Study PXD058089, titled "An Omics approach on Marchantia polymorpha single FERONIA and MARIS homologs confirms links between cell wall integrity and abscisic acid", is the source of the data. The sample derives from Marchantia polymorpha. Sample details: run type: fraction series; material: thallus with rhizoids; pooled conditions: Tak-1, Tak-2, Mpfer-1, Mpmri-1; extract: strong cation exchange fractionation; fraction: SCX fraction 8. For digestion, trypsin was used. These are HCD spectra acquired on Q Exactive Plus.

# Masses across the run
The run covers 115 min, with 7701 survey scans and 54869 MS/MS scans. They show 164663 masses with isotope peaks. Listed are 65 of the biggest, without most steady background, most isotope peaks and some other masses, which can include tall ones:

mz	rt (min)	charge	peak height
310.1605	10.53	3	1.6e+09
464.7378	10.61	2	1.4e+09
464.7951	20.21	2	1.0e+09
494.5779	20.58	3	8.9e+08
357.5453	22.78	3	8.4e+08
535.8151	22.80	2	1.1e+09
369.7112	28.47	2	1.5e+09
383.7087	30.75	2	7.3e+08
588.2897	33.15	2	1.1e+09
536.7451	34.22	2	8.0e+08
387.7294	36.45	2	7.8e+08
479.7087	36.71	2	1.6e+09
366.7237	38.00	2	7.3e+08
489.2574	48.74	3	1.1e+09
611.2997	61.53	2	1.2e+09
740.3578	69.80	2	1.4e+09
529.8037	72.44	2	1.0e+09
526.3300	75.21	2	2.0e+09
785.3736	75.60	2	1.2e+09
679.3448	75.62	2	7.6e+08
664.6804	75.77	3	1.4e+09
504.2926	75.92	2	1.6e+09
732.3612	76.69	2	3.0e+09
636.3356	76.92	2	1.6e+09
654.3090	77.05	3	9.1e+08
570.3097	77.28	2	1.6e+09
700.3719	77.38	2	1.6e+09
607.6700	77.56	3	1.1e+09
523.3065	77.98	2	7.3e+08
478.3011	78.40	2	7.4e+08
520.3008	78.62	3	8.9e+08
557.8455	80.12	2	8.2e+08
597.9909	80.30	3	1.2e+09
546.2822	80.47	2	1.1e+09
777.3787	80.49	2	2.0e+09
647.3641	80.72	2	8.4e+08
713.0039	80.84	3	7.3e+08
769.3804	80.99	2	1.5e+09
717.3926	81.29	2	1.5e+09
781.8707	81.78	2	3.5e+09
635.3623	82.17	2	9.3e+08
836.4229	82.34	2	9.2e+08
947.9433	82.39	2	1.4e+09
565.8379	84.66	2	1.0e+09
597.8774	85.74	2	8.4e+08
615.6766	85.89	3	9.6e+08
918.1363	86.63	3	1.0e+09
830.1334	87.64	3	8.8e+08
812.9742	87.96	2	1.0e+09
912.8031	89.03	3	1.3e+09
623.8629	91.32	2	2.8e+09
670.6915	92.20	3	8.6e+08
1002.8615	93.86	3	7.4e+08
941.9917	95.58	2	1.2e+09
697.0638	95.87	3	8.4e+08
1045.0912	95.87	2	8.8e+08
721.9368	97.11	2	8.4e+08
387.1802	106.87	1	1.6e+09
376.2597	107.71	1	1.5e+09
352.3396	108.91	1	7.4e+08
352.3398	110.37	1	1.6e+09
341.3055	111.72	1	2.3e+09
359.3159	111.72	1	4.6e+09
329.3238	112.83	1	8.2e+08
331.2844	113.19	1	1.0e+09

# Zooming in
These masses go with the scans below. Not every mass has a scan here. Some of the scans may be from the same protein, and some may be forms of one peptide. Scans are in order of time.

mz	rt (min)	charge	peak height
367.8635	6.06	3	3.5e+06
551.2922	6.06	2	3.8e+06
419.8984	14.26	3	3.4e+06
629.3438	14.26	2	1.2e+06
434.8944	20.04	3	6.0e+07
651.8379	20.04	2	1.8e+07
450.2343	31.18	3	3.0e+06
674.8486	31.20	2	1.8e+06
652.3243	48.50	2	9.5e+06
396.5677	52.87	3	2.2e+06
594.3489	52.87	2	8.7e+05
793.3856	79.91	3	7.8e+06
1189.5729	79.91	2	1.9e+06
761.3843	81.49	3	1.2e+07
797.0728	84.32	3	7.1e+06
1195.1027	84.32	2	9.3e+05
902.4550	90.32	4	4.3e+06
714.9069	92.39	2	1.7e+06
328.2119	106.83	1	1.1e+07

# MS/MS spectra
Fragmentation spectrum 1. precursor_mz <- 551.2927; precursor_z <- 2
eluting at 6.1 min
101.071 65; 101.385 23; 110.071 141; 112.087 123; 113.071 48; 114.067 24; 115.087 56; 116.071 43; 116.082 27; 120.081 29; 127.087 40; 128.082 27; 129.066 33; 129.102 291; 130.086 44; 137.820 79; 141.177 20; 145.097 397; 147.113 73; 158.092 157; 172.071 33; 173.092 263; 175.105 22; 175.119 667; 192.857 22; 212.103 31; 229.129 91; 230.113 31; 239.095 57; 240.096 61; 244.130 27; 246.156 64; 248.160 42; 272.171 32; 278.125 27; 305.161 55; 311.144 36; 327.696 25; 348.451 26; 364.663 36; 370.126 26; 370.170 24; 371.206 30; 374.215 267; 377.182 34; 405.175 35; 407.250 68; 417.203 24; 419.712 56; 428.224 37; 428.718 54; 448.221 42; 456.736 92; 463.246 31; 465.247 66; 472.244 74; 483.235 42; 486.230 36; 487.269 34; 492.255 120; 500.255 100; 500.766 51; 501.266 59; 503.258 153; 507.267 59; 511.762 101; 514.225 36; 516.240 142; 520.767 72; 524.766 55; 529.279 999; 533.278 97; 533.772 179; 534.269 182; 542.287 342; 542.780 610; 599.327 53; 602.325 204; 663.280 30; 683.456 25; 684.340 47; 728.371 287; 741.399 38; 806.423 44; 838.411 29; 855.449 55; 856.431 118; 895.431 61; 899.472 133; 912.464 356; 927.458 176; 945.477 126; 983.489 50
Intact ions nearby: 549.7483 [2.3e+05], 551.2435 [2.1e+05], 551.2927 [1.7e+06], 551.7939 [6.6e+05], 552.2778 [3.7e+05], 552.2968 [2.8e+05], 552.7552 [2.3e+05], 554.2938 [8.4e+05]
Candidate: TAGNRVEQAR - 0.99
Interpreted peaks: [(101.071, "imm(Q)"), (112.087, "imm(R-NH3)"), (129.066, "int. AG"), (145.097, "a2"), (158.092, "y1-NH3"), (172.071, "int. GN"), (173.092, "b2"), (175.119, "y1"), (212.103, "b3-H2O"), (229.129, "y2-NH3"), (230.113, "b3"), (246.156, "y2"), (371.206, "y6-NH3++"), (374.215, "y3"), (419.712, "b8-H2O++"), (428.224, "y7-NH3++"), (428.718, "b8++"), (456.736, "y8-NH3++"), (465.247, "y8++"), (483.235, "b5-NH3"), (486.230, "y4-NH3"), (492.255, "y9-NH3++"), (500.255, "b5"), (500.766, "y9++"), (501.266, "y9++ isotope"), (503.258, "y4"), (542.287, "p-H2O++"), (542.780, "p-NH3++"), (599.327, "b6"), (602.325, "y5"), (728.371, "b7"), (741.399, "y6-NH3"), (838.411, "b8-H2O"), (855.449, "y7-NH3"), (856.431, "b8"), (899.472, "a9"), (912.464, "y8-NH3"), (927.458, "b9"), (983.489, "y9-NH3")]

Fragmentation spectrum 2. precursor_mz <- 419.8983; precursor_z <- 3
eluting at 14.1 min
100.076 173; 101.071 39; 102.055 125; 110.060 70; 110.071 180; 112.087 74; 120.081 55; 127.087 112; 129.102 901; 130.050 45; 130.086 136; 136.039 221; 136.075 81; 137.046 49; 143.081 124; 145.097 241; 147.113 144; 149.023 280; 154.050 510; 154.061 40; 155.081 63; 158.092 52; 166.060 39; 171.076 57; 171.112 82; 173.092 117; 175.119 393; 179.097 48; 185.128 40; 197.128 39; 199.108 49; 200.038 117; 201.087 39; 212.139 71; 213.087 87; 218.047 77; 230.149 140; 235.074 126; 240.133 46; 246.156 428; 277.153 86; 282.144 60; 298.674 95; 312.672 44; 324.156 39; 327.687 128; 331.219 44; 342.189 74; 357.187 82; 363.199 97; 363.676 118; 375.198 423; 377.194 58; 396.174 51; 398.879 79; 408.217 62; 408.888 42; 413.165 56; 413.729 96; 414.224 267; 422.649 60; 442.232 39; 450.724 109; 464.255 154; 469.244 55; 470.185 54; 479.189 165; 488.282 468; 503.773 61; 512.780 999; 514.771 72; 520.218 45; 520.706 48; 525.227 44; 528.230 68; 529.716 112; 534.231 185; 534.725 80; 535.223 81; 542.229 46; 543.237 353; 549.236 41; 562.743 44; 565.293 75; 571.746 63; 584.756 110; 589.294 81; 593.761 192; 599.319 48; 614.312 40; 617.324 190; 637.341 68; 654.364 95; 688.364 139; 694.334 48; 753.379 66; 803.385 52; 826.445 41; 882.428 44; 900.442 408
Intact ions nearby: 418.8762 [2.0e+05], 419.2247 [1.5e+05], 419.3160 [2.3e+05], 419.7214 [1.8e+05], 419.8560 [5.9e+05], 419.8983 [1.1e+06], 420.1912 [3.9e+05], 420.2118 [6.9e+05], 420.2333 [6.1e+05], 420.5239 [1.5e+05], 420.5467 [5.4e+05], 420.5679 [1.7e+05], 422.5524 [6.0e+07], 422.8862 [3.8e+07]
Candidate: KTKPDAELEAR - 0.99
Interpreted peaks: [(102.055, "imm(E)"), (112.087, "imm(R-NH3)"), (158.092, "y1-NH3"), (171.112, "b3-NH3++"), (175.119, "y1"), (179.097, "y3-H2O++"), (212.139, "b2-H2O"), (230.149, "b2"), (246.156, "y2"), (277.153, "b5-NH3++"), (312.672, "b6-NH3++"), (357.187, "y3-H2O"), (375.198, "y3"), (377.194, "b7-NH3++"), (413.165, "int. PDAE"), (414.224, "p-NH3+++"), (442.232, "int. TKPD"), (450.724, "y8++"), (488.282, "y4"), (514.771, "y9++"), (565.293, "y10++"), (599.319, "y5-H2O"), (617.324, "y5"), (688.364, "y6"), (753.379, "b7-NH3"), (803.385, "y7"), (882.428, "y8-H2O"), (900.442, "y8")]

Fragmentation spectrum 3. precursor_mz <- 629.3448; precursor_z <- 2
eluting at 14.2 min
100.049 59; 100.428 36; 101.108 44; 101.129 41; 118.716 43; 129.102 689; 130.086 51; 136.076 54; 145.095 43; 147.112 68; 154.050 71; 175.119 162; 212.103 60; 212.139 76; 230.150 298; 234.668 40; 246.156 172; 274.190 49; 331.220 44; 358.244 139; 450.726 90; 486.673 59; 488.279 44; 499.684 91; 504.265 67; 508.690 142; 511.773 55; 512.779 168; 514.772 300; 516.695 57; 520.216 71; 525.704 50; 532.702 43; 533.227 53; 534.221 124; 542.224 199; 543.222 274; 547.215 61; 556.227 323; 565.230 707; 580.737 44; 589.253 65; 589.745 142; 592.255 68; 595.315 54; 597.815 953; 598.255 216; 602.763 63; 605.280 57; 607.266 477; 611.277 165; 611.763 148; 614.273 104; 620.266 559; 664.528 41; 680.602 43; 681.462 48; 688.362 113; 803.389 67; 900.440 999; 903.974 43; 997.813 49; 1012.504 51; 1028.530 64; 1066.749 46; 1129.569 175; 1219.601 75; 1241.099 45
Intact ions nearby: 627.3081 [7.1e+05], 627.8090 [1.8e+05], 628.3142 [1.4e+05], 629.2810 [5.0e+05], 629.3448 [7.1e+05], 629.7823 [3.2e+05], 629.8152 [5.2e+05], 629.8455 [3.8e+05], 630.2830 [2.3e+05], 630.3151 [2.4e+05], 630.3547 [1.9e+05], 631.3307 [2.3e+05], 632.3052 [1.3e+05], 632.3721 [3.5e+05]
The same neutral mass as scan 2, in a different charge state and at about the same time. Shared peaks include scan 2's y1, y2, y4, y6, y7, y8, y8++ and y9++.
Candidate: KTKPDAELEAR - 0.99
Interpreted peaks: [(101.108, "a1"), (175.119, "y1"), (212.139, "b2-H2O"), (230.150, "b2"), (246.156, "y2"), (358.244, "b3"), (450.726, "y8++"), (488.279, "y4"), (514.772, "y9++"), (688.362, "y6"), (803.389, "y7"), (900.440, "y8"), (1028.530, "y9")]

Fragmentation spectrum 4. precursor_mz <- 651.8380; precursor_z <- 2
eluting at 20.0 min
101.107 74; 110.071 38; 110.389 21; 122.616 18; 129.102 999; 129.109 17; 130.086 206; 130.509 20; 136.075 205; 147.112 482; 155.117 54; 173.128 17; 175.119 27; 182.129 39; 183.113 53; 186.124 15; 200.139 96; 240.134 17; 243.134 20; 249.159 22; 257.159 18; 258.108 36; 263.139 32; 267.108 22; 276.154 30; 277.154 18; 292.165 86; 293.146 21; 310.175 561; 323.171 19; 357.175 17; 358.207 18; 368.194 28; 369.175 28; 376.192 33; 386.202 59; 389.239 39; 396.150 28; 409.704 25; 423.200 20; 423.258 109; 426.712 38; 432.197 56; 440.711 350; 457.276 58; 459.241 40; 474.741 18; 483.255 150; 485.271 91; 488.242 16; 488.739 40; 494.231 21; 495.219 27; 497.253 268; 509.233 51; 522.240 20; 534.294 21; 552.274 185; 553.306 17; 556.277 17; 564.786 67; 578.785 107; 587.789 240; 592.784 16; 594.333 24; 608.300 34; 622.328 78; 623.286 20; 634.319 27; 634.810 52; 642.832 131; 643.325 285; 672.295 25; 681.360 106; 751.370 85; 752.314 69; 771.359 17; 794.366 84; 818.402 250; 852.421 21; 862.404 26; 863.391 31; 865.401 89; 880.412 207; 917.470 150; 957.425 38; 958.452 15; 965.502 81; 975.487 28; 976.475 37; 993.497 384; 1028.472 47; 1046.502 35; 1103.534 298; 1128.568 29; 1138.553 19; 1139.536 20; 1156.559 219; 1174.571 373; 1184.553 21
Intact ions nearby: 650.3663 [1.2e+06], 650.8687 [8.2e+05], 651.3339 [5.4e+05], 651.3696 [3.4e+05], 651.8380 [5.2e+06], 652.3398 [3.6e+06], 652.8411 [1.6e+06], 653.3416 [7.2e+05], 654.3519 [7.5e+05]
Candidate: KAGEVHEEIYK - 0.99
Interpreted peaks: [(101.107, "a1"), (110.071, "imm(H)"), (129.102, "y1-H2O"), (130.086, "y1-NH3"), (136.075, "imm(Y)"), (147.112, "y1"), (182.129, "b2-H2O"), (183.113, "b2-NH3"), (200.139, "b2"), (240.134, "b3-NH3"), (243.134, "int. EI"), (249.159, "int. IY-CO"), (257.159, "b3"), (258.108, "int. AGE"), (267.108, "int. HE"), (277.154, "int. IY"), (292.165, "y2-H2O"), (293.146, "y2-NH3"), (310.175, "y2"), (357.175, "int. AGEV"), (358.207, "a4"), (368.194, "b4-H2O"), (369.175, "b4-NH3"), (376.192, "b7++"), (386.202, "b4"), (396.150, "int. HEE"), (409.704, "y6++"), (423.200, "int. GEVH"), (423.258, "y3"), (432.197, "b8-NH3++"), (440.711, "b8++"), (457.276, "a5"), (459.241, "y7++"), (485.271, "b5"), (488.242, "b9-H2O++"), (488.739, "b9-NH3++"), (495.219, "int. EVHE"), (497.253, "b9++"), (509.233, "int. HEEI"), (534.294, "y4-H2O"), (552.274, "y9++"), (578.785, "b10++"), (587.789, "y10++"), (594.333, "a6"), (622.328, "b6"), (642.832, "p-H2O++"), (643.325, "p-NH3++"), (751.370, "b7"), (818.402, "y6"), (852.421, "a8"), (862.404, "b8-H2O"), (863.391, "b8-NH3"), (880.412, "b8"), (917.470, "y7"), (965.502, "a9"), (975.487, "b9-H2O"), (976.475, "b9-NH3"), (993.497, "b9"), (1103.534, "y9"), (1128.568, "a10"), (1138.553, "b10-H2O"), (1139.536, "b10-NH3"), (1156.559, "b10"), (1174.571, "y10")]

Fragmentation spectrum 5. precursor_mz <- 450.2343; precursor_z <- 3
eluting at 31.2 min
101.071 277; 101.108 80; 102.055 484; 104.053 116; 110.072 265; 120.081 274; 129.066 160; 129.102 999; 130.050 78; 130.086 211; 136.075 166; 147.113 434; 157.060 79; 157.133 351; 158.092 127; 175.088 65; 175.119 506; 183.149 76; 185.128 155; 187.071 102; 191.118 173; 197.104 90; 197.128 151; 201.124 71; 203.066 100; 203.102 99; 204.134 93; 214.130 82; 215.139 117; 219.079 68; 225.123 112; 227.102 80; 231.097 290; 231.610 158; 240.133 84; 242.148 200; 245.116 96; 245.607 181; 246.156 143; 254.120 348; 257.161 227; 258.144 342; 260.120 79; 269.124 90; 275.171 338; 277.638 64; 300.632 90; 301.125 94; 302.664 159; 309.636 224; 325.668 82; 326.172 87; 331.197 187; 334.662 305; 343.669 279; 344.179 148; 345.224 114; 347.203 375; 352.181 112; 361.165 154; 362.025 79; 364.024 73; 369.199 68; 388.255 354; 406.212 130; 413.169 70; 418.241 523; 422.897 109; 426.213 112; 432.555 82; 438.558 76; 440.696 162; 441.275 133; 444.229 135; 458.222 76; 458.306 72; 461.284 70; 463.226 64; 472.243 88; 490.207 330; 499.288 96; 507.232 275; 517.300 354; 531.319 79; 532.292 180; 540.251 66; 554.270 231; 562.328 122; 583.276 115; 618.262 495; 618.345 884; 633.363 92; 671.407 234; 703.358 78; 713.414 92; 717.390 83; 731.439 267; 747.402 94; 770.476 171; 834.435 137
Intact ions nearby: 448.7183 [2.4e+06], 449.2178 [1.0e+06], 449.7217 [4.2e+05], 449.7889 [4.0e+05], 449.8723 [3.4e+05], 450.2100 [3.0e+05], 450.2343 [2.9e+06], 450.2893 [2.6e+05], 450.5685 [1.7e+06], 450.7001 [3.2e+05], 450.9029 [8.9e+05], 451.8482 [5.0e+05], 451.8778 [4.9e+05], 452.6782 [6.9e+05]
Candidate: GRM(ox)EQLTELQK - 0.99
Interpreted peaks: [(101.071, "imm(Q)"), (101.108, "imm(K)"), (102.055, "imm(E)"), (104.053, "imm(M)"), (129.102, "y1-H2O"), (130.086, "y1-NH3"), (147.113, "y1"), (197.104, "b2-NH3"), (214.130, "b2"), (245.607, "b4++"), (257.161, "y2-H2O"), (258.144, "y2-NH3"), (275.171, "y2"), (300.632, "b5-H2O++"), (301.125, "b5-NH3++"), (309.636, "b5++"), (326.172, "int. LTE-H2O"), (344.179, "int. LTE"), (361.165, "b3"), (388.255, "y3"), (444.229, "p-H2O+++"), (472.243, "int. EQLT"), (490.207, "b4"), (499.288, "y4-H2O"), (517.300, "y4"), (554.270, "b5-CH4SO"), (618.262, "b5"), (618.345, "y5"), (713.414, "y6-H2O")]

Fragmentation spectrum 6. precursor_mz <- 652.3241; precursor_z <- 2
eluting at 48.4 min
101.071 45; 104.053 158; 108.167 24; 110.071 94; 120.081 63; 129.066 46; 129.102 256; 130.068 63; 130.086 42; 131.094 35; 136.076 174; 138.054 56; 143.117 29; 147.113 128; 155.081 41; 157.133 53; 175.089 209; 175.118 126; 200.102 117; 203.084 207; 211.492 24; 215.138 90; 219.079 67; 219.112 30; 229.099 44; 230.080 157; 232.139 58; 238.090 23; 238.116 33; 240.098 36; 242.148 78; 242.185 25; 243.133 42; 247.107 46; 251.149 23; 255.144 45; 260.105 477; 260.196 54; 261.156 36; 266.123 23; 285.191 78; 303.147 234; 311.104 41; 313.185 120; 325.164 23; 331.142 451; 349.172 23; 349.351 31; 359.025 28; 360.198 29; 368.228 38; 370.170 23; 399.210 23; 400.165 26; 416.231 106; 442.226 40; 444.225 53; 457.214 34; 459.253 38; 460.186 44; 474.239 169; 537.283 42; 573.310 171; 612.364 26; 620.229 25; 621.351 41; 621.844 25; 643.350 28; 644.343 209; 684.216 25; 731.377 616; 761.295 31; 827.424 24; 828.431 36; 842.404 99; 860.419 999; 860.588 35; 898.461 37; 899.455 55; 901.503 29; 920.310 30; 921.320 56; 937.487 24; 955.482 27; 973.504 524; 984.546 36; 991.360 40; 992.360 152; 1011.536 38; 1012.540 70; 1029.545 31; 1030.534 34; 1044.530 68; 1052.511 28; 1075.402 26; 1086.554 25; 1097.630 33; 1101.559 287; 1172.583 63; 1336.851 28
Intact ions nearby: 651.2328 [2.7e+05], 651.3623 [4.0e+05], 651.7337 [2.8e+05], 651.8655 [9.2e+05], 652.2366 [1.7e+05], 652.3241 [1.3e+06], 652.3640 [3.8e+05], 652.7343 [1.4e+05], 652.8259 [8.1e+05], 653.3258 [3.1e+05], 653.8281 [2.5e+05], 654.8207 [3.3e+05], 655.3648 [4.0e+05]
Candidate: MAGAIESAVNQGR - 0.99
Interpreted peaks: [(101.071, "imm(Q)"), (104.053, "imm(M)"), (129.066, "int. AG"), (175.089, "a2"), (175.118, "y1"), (200.102, "int. AGA"), (203.084, "b2"), (215.138, "int. IE-CO"), (232.139, "y2"), (242.148, "int. GAI"), (243.133, "int. IE"), (260.105, "b3"), (303.147, "a4"), (313.185, "int. AGAI"), (331.142, "b4"), (360.198, "y3"), (416.231, "a5"), (444.225, "b5"), (457.214, "y4-NH3"), (474.239, "y4"), (573.310, "y5"), (644.343, "y6"), (731.377, "y7"), (842.404, "y8-H2O"), (860.419, "y8"), (973.504, "y9"), (1044.530, "y10"), (1101.559, "y11")]

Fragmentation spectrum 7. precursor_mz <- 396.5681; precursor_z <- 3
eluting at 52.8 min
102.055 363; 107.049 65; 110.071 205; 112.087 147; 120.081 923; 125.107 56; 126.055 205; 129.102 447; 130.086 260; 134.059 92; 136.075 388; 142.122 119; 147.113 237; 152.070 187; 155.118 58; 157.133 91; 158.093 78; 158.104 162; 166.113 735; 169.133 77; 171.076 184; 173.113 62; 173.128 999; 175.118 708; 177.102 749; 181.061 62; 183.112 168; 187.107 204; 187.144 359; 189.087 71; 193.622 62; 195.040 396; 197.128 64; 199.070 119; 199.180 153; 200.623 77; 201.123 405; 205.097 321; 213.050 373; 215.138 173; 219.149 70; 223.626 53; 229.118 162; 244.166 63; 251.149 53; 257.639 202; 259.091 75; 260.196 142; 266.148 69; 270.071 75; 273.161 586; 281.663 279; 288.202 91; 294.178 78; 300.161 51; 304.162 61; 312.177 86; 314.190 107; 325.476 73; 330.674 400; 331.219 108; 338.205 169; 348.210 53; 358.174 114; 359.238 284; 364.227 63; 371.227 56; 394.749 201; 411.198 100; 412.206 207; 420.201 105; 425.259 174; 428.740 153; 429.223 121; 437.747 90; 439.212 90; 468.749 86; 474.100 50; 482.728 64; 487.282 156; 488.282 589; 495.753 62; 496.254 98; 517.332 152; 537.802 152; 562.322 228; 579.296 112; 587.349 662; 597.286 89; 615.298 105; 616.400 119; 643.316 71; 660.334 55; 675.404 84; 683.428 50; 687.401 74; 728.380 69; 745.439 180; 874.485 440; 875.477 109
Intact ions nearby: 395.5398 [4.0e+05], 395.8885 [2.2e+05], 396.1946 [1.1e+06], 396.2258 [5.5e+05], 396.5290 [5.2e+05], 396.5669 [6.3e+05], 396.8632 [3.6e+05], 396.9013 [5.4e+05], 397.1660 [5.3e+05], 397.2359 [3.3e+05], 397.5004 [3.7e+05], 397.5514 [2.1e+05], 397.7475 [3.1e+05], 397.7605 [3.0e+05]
Candidate: LTVEEVKELK - 0.90
Interpreted peaks: [(102.055, "imm(E)"), (129.102, "y1-H2O"), (130.086, "y1-NH3"), (147.113, "y1"), (187.144, "a2"), (197.128, "b2-H2O"), (215.138, "b2"), (260.196, "y2"), (371.227, "y3-H2O"), (428.740, "y7-H2O++"), (437.747, "y7++"), (487.282, "y8++"), (517.332, "y4"), (537.802, "y9++"), (616.400, "y5"), (745.439, "y6"), (874.485, "y7")]

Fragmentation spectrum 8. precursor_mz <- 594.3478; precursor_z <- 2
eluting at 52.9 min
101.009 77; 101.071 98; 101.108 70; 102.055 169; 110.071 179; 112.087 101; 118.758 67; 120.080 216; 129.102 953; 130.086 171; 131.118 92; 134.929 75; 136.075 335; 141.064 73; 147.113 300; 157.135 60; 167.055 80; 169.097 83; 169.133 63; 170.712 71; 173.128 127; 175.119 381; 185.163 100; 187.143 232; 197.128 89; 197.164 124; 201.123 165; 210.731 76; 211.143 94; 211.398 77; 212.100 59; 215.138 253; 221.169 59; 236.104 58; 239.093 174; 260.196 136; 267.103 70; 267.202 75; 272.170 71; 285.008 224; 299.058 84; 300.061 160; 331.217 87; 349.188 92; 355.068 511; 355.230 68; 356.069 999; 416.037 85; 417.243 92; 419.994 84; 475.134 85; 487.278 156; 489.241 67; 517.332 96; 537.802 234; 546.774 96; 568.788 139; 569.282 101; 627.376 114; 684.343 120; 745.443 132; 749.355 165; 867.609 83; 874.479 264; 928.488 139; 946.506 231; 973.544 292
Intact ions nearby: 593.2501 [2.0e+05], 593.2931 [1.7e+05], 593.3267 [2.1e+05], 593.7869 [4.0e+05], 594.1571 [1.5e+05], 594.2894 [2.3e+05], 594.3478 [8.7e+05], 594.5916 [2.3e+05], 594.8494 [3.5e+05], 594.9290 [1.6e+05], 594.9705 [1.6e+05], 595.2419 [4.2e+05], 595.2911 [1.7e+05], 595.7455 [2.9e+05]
The same neutral mass as scan 7, at another charge and at about the same time. The peaks in common include scan 7's b2, y1, y2, y4, y6, y7, y8++ and y9++.
Candidate: LTVEEVKELK - 0.98
Interpreted peaks: [(101.108, "imm(K)"), (102.055, "imm(E)"), (129.102, "y1-H2O"), (130.086, "y1-NH3"), (147.113, "y1"), (187.143, "a2"), (197.128, "b2-H2O"), (215.138, "b2"), (260.196, "y2"), (487.278, "y8++"), (517.332, "y4"), (537.802, "y9++"), (745.443, "y6"), (874.479, "y7"), (928.488, "b8"), (973.544, "y8")]

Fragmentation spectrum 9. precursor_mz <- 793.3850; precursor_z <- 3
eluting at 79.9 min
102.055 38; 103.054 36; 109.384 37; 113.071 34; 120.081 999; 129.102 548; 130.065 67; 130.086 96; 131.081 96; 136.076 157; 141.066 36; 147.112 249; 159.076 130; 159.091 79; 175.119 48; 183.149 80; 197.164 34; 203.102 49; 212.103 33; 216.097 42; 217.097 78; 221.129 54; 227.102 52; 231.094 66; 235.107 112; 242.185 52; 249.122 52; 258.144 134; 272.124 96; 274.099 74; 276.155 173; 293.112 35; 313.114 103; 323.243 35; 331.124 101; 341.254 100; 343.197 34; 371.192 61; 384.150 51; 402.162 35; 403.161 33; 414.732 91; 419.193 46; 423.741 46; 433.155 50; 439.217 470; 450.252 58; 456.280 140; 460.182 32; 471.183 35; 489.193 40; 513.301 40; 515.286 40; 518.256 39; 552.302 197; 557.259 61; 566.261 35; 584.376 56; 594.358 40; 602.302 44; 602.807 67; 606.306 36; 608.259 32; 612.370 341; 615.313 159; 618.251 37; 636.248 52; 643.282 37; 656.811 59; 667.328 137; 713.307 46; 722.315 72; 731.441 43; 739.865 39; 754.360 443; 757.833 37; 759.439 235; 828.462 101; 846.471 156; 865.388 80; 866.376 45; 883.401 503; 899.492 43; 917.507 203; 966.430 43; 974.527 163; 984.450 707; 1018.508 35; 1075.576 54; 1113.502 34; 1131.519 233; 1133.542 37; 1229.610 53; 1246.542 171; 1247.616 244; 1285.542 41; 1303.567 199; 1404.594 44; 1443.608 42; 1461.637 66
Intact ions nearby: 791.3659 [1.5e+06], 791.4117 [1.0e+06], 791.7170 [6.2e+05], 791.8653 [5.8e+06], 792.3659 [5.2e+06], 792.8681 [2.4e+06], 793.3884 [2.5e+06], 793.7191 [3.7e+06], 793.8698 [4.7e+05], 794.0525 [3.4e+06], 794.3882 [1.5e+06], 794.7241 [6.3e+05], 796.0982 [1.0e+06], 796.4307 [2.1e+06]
Candidate: KIVDGVFSAGTGDFTESDIYEK - 0.99
Interpreted peaks: [(102.055, "imm(E)"), (120.081, "imm(F)"), (129.102, "y1-H2O"), (130.086, "y1-NH3"), (131.081, "int. SA-CO"), (136.076, "imm(Y)"), (141.066, "int. SA-H2O"), (147.112, "y1"), (159.076, "int. SA"), (216.097, "int. SAG"), (217.097, "int. FS-H2O"), (221.129, "int. FT-CO"), (235.107, "int. FS"), (242.185, "b2"), (249.122, "int. FT"), (258.144, "y2-H2O"), (272.124, "int. VDG"), (276.155, "y2"), (293.112, "int. YE"), (323.243, "b3-H2O"), (331.124, "int. GTGD"), (341.254, "b3"), (371.192, "int. VDGV"), (414.732, "b8-H2O++"), (419.193, "int. DGVF"), (423.741, "b8++"), (433.155, "int. TESD"), (439.217, "y3"), (450.252, "b9-H2O++"), (456.280, "b4"), (513.301, "b5"), (552.302, "y4"), (557.259, "y9-H2O++"), (566.261, "y9++"), (584.376, "a6"), (594.358, "b6-H2O"), (612.370, "b6"), (615.313, "b13-H2O++"), (643.282, "y11-H2O++"), (667.328, "y5"), (722.315, "y13-H2O++"), (731.441, "a7"), (739.865, "b15-NH3++"), (754.360, "y6"), (757.833, "y14-H2O++"), (759.439, "b7"), (828.462, "b8-H2O"), (846.471, "b8"), (865.388, "y7-H2O"), (866.376, "y7-NH3"), (883.401, "y7"), (899.492, "b9-H2O"), (917.507, "b9"), (974.527, "b10"), (984.450, "y8"), (1075.576, "b11"), (1113.502, "y9-H2O"), (1131.519, "y9"), (1229.610, "b13-H2O"), (1246.542, "y10"), (1247.616, "b13"), (1303.567, "y11"), (1461.637, "y13")]

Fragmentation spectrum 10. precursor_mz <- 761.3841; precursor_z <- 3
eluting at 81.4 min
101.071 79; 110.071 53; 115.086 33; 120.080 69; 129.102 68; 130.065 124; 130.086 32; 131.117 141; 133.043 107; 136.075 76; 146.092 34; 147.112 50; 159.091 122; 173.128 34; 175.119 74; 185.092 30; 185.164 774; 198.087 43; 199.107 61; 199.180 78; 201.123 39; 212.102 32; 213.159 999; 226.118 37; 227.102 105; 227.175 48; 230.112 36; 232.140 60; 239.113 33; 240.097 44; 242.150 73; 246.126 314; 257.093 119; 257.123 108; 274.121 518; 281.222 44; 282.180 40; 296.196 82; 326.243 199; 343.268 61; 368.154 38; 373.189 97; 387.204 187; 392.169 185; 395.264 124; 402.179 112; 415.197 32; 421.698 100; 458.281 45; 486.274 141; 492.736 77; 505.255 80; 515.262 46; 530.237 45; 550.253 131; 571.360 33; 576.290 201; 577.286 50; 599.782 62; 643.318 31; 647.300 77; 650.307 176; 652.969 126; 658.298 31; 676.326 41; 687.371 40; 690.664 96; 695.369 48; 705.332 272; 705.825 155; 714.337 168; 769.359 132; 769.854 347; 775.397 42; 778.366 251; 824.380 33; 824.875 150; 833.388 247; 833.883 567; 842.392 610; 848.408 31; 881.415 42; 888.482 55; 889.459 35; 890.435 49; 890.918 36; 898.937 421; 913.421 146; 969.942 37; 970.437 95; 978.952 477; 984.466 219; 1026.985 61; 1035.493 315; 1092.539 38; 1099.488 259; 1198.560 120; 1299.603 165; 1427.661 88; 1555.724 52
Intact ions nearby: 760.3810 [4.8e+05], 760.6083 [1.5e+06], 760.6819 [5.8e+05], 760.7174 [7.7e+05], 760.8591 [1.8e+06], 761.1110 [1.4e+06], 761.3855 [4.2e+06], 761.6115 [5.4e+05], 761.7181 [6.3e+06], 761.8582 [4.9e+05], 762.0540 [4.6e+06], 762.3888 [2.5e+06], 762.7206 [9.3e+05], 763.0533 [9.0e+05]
Candidate: VLLC(cam)IQQQTVDAAHEAIC(cam)GR - 0.99
Interpreted peaks: [(101.071, "imm(Q)"), (110.071, "imm(H)"), (133.043, "imm(C(cam))"), (173.128, "int. TV-CO"), (175.119, "y1"), (185.164, "a2"), (199.180, "int. LL-CO"), (201.123, "int. TV"), (212.102, "int. QT-H2O"), (213.159, "b2"), (227.175, "int. LL"), (230.112, "int. QT"), (232.140, "y2"), (242.150, "int. IQ"), (246.126, "int. LC(cam)-CO"), (257.123, "int. QQ"), (274.121, "int. LC(cam)"), (326.243, "b3"), (387.204, "int. LLC(cam)"), (392.169, "y3"), (402.179, "int. C(cam)IQ"), (421.698, "y7++"), (458.281, "a4"), (486.274, "b4"), (492.736, "y9++"), (505.255, "y4"), (515.262, "int. LC(cam)IQ"), (530.237, "int. C(cam)IQQ"), (550.253, "y10++"), (576.290, "y5"), (599.782, "y11++"), (650.307, "y12++"), (652.969, "y17+++"), (690.664, "y18+++"), (705.332, "y6"), (705.825, "y13-NH3++"), (714.337, "y13++"), (769.359, "y14-H2O++"), (769.854, "y14-NH3++"), (778.366, "y14++"), (824.380, "y7-H2O"), (833.388, "y15-H2O++"), (833.883, "y15-NH3++"), (842.392, "y7"), (898.937, "y16++"), (913.421, "y8"), (969.942, "y17-H2O++"), (970.437, "y17-NH3++"), (978.952, "y17++"), (984.466, "y9"), (1026.985, "y18-NH3++"), (1035.493, "y18++"), (1099.488, "y10"), (1198.560, "y11"), (1299.603, "y12"), (1427.661, "y13"), (1555.724, "y14")]

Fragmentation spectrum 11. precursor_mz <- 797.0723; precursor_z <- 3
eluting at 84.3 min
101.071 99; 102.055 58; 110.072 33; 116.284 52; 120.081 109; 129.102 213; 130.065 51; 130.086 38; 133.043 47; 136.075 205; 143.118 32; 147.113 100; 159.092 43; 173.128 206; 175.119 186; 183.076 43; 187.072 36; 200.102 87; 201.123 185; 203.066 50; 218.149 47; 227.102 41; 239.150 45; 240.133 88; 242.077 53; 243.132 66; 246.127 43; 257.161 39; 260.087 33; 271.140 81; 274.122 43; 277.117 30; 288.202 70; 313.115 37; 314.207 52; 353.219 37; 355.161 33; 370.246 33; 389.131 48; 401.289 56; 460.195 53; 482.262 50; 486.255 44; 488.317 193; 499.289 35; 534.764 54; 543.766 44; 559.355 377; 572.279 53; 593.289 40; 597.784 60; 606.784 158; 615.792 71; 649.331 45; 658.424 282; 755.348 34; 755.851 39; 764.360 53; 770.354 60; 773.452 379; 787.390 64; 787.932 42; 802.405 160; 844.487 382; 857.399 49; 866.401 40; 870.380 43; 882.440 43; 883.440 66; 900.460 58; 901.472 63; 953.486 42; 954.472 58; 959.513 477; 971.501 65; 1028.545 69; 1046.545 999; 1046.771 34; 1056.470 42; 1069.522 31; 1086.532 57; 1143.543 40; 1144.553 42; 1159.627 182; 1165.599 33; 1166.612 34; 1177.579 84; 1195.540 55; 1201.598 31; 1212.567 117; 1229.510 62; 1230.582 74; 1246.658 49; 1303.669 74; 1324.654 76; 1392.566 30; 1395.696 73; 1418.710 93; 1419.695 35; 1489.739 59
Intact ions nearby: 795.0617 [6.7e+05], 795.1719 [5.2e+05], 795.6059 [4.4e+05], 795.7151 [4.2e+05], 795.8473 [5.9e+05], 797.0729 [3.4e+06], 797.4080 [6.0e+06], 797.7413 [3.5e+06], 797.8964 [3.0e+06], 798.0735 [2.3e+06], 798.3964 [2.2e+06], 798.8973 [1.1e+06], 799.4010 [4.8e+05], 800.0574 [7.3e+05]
Candidate: QKLEQC(cam)LADGSLSDADVASLLR - 0.99
Interpreted peaks: [(101.071, "a1"), (102.055, "imm(E)"), (120.081, "b2-H2O++"), (133.043, "imm(C(cam))"), (173.128, "int. SL-CO"), (175.119, "y1"), (187.072, "int. AD"), (201.123, "int. SL"), (203.066, "int. SD"), (239.150, "b2-H2O"), (240.133, "b2-NH3"), (242.077, "int. DGS-H2O"), (243.132, "int. LE"), (246.127, "int. C(cam)L-CO"), (257.161, "b2"), (260.087, "int. DGS"), (274.122, "int. C(cam)L"), (288.202, "y2"), (314.207, "int. SLL"), (353.219, "b3-NH3"), (370.246, "b3"), (389.131, "int. SDAD"), (401.289, "y3"), (482.262, "b4-NH3"), (486.255, "b8++"), (488.317, "y4"), (499.289, "b4"), (534.764, "b9-H2O++"), (543.766, "b9++"), (559.355, "y5"), (572.279, "b10++"), (606.784, "b11-H2O++"), (615.792, "b11++"), (658.424, "y6"), (764.360, "b14-H2O++"), (770.354, "b6-NH3"), (773.452, "y7"), (787.390, "b6"), (844.487, "y8"), (857.399, "b16-H2O++"), (866.401, "b16++"), (882.440, "b7-H2O"), (883.440, "b7-NH3"), (900.460, "b7"), (953.486, "b8-H2O"), (954.472, "b8-NH3"), (959.513, "y9"), (971.501, "b8"), (1028.545, "y10-H2O"), (1046.545, "y10"), (1086.532, "b9"), (1143.543, "b10"), (1144.553, "b10 isotope"), (1159.627, "y11"), (1212.567, "b11-H2O"), (1230.582, "b11"), (1246.658, "y12"), (1303.669, "y13"), (1418.710, "y14"), (1489.739, "y15")]
Likely interfering peptide: AQAFEFVGELEQAR, charge 2, m/z 797.90; its peaks: b2 200.102, b3 271.140, y7 802.405, y8 901.472, y10 1177.579, y11 1324.654, y12 1395.696

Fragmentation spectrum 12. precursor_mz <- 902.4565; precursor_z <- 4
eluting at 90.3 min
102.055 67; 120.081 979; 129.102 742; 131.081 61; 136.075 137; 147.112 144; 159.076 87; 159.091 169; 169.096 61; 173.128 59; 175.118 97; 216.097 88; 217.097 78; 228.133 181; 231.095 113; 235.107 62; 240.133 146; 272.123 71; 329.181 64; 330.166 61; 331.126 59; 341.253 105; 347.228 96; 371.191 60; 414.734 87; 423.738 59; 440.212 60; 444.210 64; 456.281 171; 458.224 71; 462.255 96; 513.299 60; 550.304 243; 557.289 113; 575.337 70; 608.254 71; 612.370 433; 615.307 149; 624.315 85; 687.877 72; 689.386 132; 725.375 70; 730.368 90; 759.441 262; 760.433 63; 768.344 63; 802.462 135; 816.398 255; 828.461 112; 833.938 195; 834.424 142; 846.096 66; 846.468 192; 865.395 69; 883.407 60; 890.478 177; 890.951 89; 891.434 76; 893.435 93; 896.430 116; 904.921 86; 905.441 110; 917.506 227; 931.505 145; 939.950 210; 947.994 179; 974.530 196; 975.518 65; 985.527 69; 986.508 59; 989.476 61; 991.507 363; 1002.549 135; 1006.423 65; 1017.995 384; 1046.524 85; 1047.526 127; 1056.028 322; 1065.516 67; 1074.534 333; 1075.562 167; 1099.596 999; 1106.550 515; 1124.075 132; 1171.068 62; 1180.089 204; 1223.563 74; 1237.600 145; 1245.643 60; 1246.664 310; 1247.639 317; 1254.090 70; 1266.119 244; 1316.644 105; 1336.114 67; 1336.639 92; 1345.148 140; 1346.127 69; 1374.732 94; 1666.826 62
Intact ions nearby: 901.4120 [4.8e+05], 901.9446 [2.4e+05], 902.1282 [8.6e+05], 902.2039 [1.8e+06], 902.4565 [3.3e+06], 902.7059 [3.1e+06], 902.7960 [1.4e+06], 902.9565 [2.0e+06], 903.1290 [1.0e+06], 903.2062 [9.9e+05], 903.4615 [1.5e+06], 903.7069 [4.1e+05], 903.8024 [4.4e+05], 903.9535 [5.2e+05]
Candidate: KIVDGVFSAGTGDFTESDIYEKFPAELNLDTVK selected as M+1 - 0.99
Interpreted peaks: [(102.055, "imm(E)"), (120.081, "imm(F)"), (129.102, "y1-H2O"), (131.081, "int. SA-CO"), (136.075, "imm(Y)"), (147.112, "y1"), (159.076, "int. SA"), (169.096, "int. PA"), (216.097, "int. SAG"), (217.097, "int. FS-H2O"), (228.133, "int. LN"), (231.095, "int. TE"), (235.107, "int. FS"), (272.123, "int. VDG"), (330.166, "int. LDT"), (331.126, "int. GTGD"), (341.253, "b3"), (347.228, "y3"), (371.191, "int. VDGV"), (414.734, "b8-H2O++"), (423.738, "b8++"), (444.210, "int. NLDT"), (456.281, "b4"), (462.255, "y4"), (513.299, "b5"), (550.304, "y10++"), (575.337, "y5"), (612.370, "b6"), (615.307, "b13-H2O++"), (624.315, "b13++"), (687.877, "y12++"), (689.386, "y6"), (759.441, "b7"), (802.462, "y7"), (828.461, "b8-H2O"), (833.938, "y14++"), (846.468, "b8"), (890.478, "y15++"), (904.921, "b18-H2O++"), (917.506, "b9"), (931.505, "y8"), (947.994, "y16++"), (974.530, "b10"), (985.527, "y9-NH3"), (991.507, "y17++"), (1002.549, "y9"), (1047.526, "y18-NH3++"), (1056.028, "y18++"), (1075.562, "b11"), (1099.596, "y10"), (1106.550, "y19++"), (1171.068, "y20-H2O++"), (1180.089, "y20++"), (1237.600, "y21++"), (1246.664, "y11"), (1247.639, "b13"), (1254.090, "b23++"), (1266.119, "y22++"), (1316.644, "y23++"), (1336.639, "y24-NH3++"), (1345.148, "y24++")]

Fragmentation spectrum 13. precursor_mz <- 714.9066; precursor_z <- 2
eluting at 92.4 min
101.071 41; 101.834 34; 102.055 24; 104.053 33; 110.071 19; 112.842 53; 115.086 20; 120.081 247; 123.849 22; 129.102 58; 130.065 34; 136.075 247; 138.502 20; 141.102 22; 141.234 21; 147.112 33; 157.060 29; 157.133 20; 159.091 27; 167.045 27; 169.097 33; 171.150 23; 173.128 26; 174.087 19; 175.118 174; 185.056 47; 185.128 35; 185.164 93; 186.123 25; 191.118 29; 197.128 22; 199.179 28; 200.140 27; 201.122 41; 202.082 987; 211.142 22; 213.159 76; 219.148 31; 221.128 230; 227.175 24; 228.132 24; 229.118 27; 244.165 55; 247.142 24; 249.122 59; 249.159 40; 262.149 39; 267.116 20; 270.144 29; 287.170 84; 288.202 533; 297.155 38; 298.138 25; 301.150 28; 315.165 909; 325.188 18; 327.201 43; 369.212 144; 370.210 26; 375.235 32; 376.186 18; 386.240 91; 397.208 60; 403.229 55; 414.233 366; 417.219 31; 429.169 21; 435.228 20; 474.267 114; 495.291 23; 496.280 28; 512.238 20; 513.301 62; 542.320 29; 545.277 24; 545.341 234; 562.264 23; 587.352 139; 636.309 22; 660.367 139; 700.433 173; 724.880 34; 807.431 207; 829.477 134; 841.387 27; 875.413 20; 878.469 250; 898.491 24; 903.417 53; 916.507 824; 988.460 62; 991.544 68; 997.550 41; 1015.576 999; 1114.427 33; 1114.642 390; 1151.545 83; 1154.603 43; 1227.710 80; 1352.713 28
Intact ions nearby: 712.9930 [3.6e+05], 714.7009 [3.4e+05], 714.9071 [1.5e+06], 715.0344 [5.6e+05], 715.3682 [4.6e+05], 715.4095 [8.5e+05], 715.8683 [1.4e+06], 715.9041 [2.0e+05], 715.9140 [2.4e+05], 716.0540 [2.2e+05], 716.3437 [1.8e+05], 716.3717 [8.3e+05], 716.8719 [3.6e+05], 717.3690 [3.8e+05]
Candidate: SNLVVSELIADIR - 0.99
Interpreted peaks: [(102.055, "imm(E)"), (157.133, "int. IA-CO"), (174.087, "a2"), (175.118, "y1"), (185.056, "b2-NH3"), (185.128, "int. IA"), (185.164, "int. LV-CO"), (199.179, "int. LI-CO"), (200.140, "int. NL-CO"), (201.122, "int. DI-CO"), (202.082, "b2"), (213.159, "int. LV"), (227.175, "int. LI"), (228.132, "int. NL"), (229.118, "int. DI"), (287.170, "a3"), (288.202, "y2"), (297.155, "b3-H2O"), (298.138, "b3-NH3"), (315.165, "b3"), (327.201, "int. NLV"), (386.240, "a4"), (397.208, "b4-NH3"), (403.229, "y3"), (414.233, "b4"), (474.267, "y4"), (495.291, "b5-H2O"), (496.280, "b5-NH3"), (513.301, "b5"), (587.352, "y5"), (700.433, "y6"), (829.477, "y7"), (898.491, "y8-H2O"), (916.507, "y8"), (1015.576, "y9"), (1114.642, "y10")]

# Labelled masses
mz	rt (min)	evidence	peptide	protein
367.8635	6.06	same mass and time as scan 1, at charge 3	TAGNRVEQAR	Uncharacterized protein (A0A176VYW6)
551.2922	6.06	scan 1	TAGNRVEQAR	Uncharacterized protein (A0A176VYW6)
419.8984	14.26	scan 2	KTKPDAELEAR	Uncharacterized protein (A0A176VYW6)
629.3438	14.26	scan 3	KTKPDAELEAR	Uncharacterized protein (A0A176VYW6)
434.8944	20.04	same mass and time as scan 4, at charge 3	KAGEVHEEIYK	Uncharacterized protein (A0A176VYW6)
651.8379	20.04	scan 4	KAGEVHEEIYK	Uncharacterized protein (A0A176VYW6)
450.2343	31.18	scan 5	GRM(ox)EQLTELQK	Uncharacterized protein (A0A176VYW6)
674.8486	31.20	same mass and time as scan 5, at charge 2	GRM(ox)EQLTELQK	Uncharacterized protein (A0A176VYW6)
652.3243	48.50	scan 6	MAGAIESAVNQGR	Uncharacterized protein (A0A176VYW6)
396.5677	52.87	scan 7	LTVEEVKELK	Uncharacterized protein (A0A176VYW6)
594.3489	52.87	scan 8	LTVEEVKELK	Uncharacterized protein (A0A176VYW6)
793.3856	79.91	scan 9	KIVDGVFSAGTGDFTESDIYEK	Uncharacterized protein (A0A176VYW6)
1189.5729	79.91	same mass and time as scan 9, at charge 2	KIVDGVFSAGTGDFTESDIYEK	Uncharacterized protein (A0A176VYW6)
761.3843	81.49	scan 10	VLLC(cam)IQQQTVDAAHEAIC(cam)GR	Uncharacterized protein (A0A176VYW6)
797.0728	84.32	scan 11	QKLEQC(cam)LADGSLSDADVASLLR	Uncharacterized protein (A0A176VYW6)
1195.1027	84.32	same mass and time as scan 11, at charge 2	QKLEQC(cam)LADGSLSDADVASLLR	Uncharacterized protein (A0A176VYW6)
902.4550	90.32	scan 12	KIVDGVFSAGTGDFTESDIYEKFPAELNLDTVK selected as M+1	Uncharacterized protein (A0A176VYW6)
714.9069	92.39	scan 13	SNLVVSELIADIR	Uncharacterized protein (A0A176VYW6)
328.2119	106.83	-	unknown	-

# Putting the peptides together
- Scans 1, 2, 3, 4, 5, 6, 7, 8, 9, 10, 11, 12 and 13: 11 peptides of Uncharacterized protein (AXG93_1712s1150, A0A176VYW6). These scans cover residues 518-550, 553-572, 632-641, 650-662, 693-703, 802-812, 833-855 and 876-908 of its 1023 residues.